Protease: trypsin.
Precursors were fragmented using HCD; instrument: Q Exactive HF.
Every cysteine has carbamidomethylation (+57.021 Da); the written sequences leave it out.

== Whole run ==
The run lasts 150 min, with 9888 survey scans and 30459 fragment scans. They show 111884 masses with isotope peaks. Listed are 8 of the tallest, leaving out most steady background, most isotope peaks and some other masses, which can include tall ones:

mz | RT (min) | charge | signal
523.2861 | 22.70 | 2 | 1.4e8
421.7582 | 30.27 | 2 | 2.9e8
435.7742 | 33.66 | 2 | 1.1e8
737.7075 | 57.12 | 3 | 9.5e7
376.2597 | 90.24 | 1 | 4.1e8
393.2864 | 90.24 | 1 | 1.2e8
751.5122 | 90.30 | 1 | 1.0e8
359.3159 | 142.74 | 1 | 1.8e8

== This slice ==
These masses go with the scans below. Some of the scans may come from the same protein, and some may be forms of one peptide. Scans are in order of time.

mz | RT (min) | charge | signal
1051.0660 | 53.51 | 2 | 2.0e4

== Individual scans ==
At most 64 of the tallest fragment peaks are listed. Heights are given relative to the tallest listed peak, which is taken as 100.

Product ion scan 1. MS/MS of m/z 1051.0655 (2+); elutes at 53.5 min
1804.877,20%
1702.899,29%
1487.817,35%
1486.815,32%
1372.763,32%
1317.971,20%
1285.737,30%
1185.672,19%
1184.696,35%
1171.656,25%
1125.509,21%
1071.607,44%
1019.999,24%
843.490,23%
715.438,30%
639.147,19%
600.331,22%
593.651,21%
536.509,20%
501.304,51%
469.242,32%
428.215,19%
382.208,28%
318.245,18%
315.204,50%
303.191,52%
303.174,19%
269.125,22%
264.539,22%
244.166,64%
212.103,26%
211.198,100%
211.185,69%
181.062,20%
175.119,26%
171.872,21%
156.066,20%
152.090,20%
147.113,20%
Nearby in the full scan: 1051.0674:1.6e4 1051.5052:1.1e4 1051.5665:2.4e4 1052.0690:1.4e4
Assigned peaks: 147.113 is y1, 244.166 is y2, 315.204 is y3, 501.304 is y5, 715.438 is y7, 843.490 is y8, 1071.607 is y10, 1184.696 is y11, 1285.737 is y12, 1372.763 is y13, 1486.815 is y14, 212.103 is b3-H2O, 269.125 is b4-H2O, 382.208 is b5-H2O, 469.242 is b6-H2O, 1487.817 is y14 13C
Peptide candidates:
1) GTAGLSQNSTLEVQTLSVAPK	99%

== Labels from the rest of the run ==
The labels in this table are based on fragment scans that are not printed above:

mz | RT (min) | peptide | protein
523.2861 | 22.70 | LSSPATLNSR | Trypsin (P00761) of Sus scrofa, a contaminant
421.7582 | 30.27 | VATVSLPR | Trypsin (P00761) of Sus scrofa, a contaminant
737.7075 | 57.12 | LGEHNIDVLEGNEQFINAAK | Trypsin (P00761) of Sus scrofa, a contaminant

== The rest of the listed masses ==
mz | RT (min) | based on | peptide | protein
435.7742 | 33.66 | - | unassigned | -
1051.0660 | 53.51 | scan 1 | GTAGLSQNSTLEVQTLSVAPK | -
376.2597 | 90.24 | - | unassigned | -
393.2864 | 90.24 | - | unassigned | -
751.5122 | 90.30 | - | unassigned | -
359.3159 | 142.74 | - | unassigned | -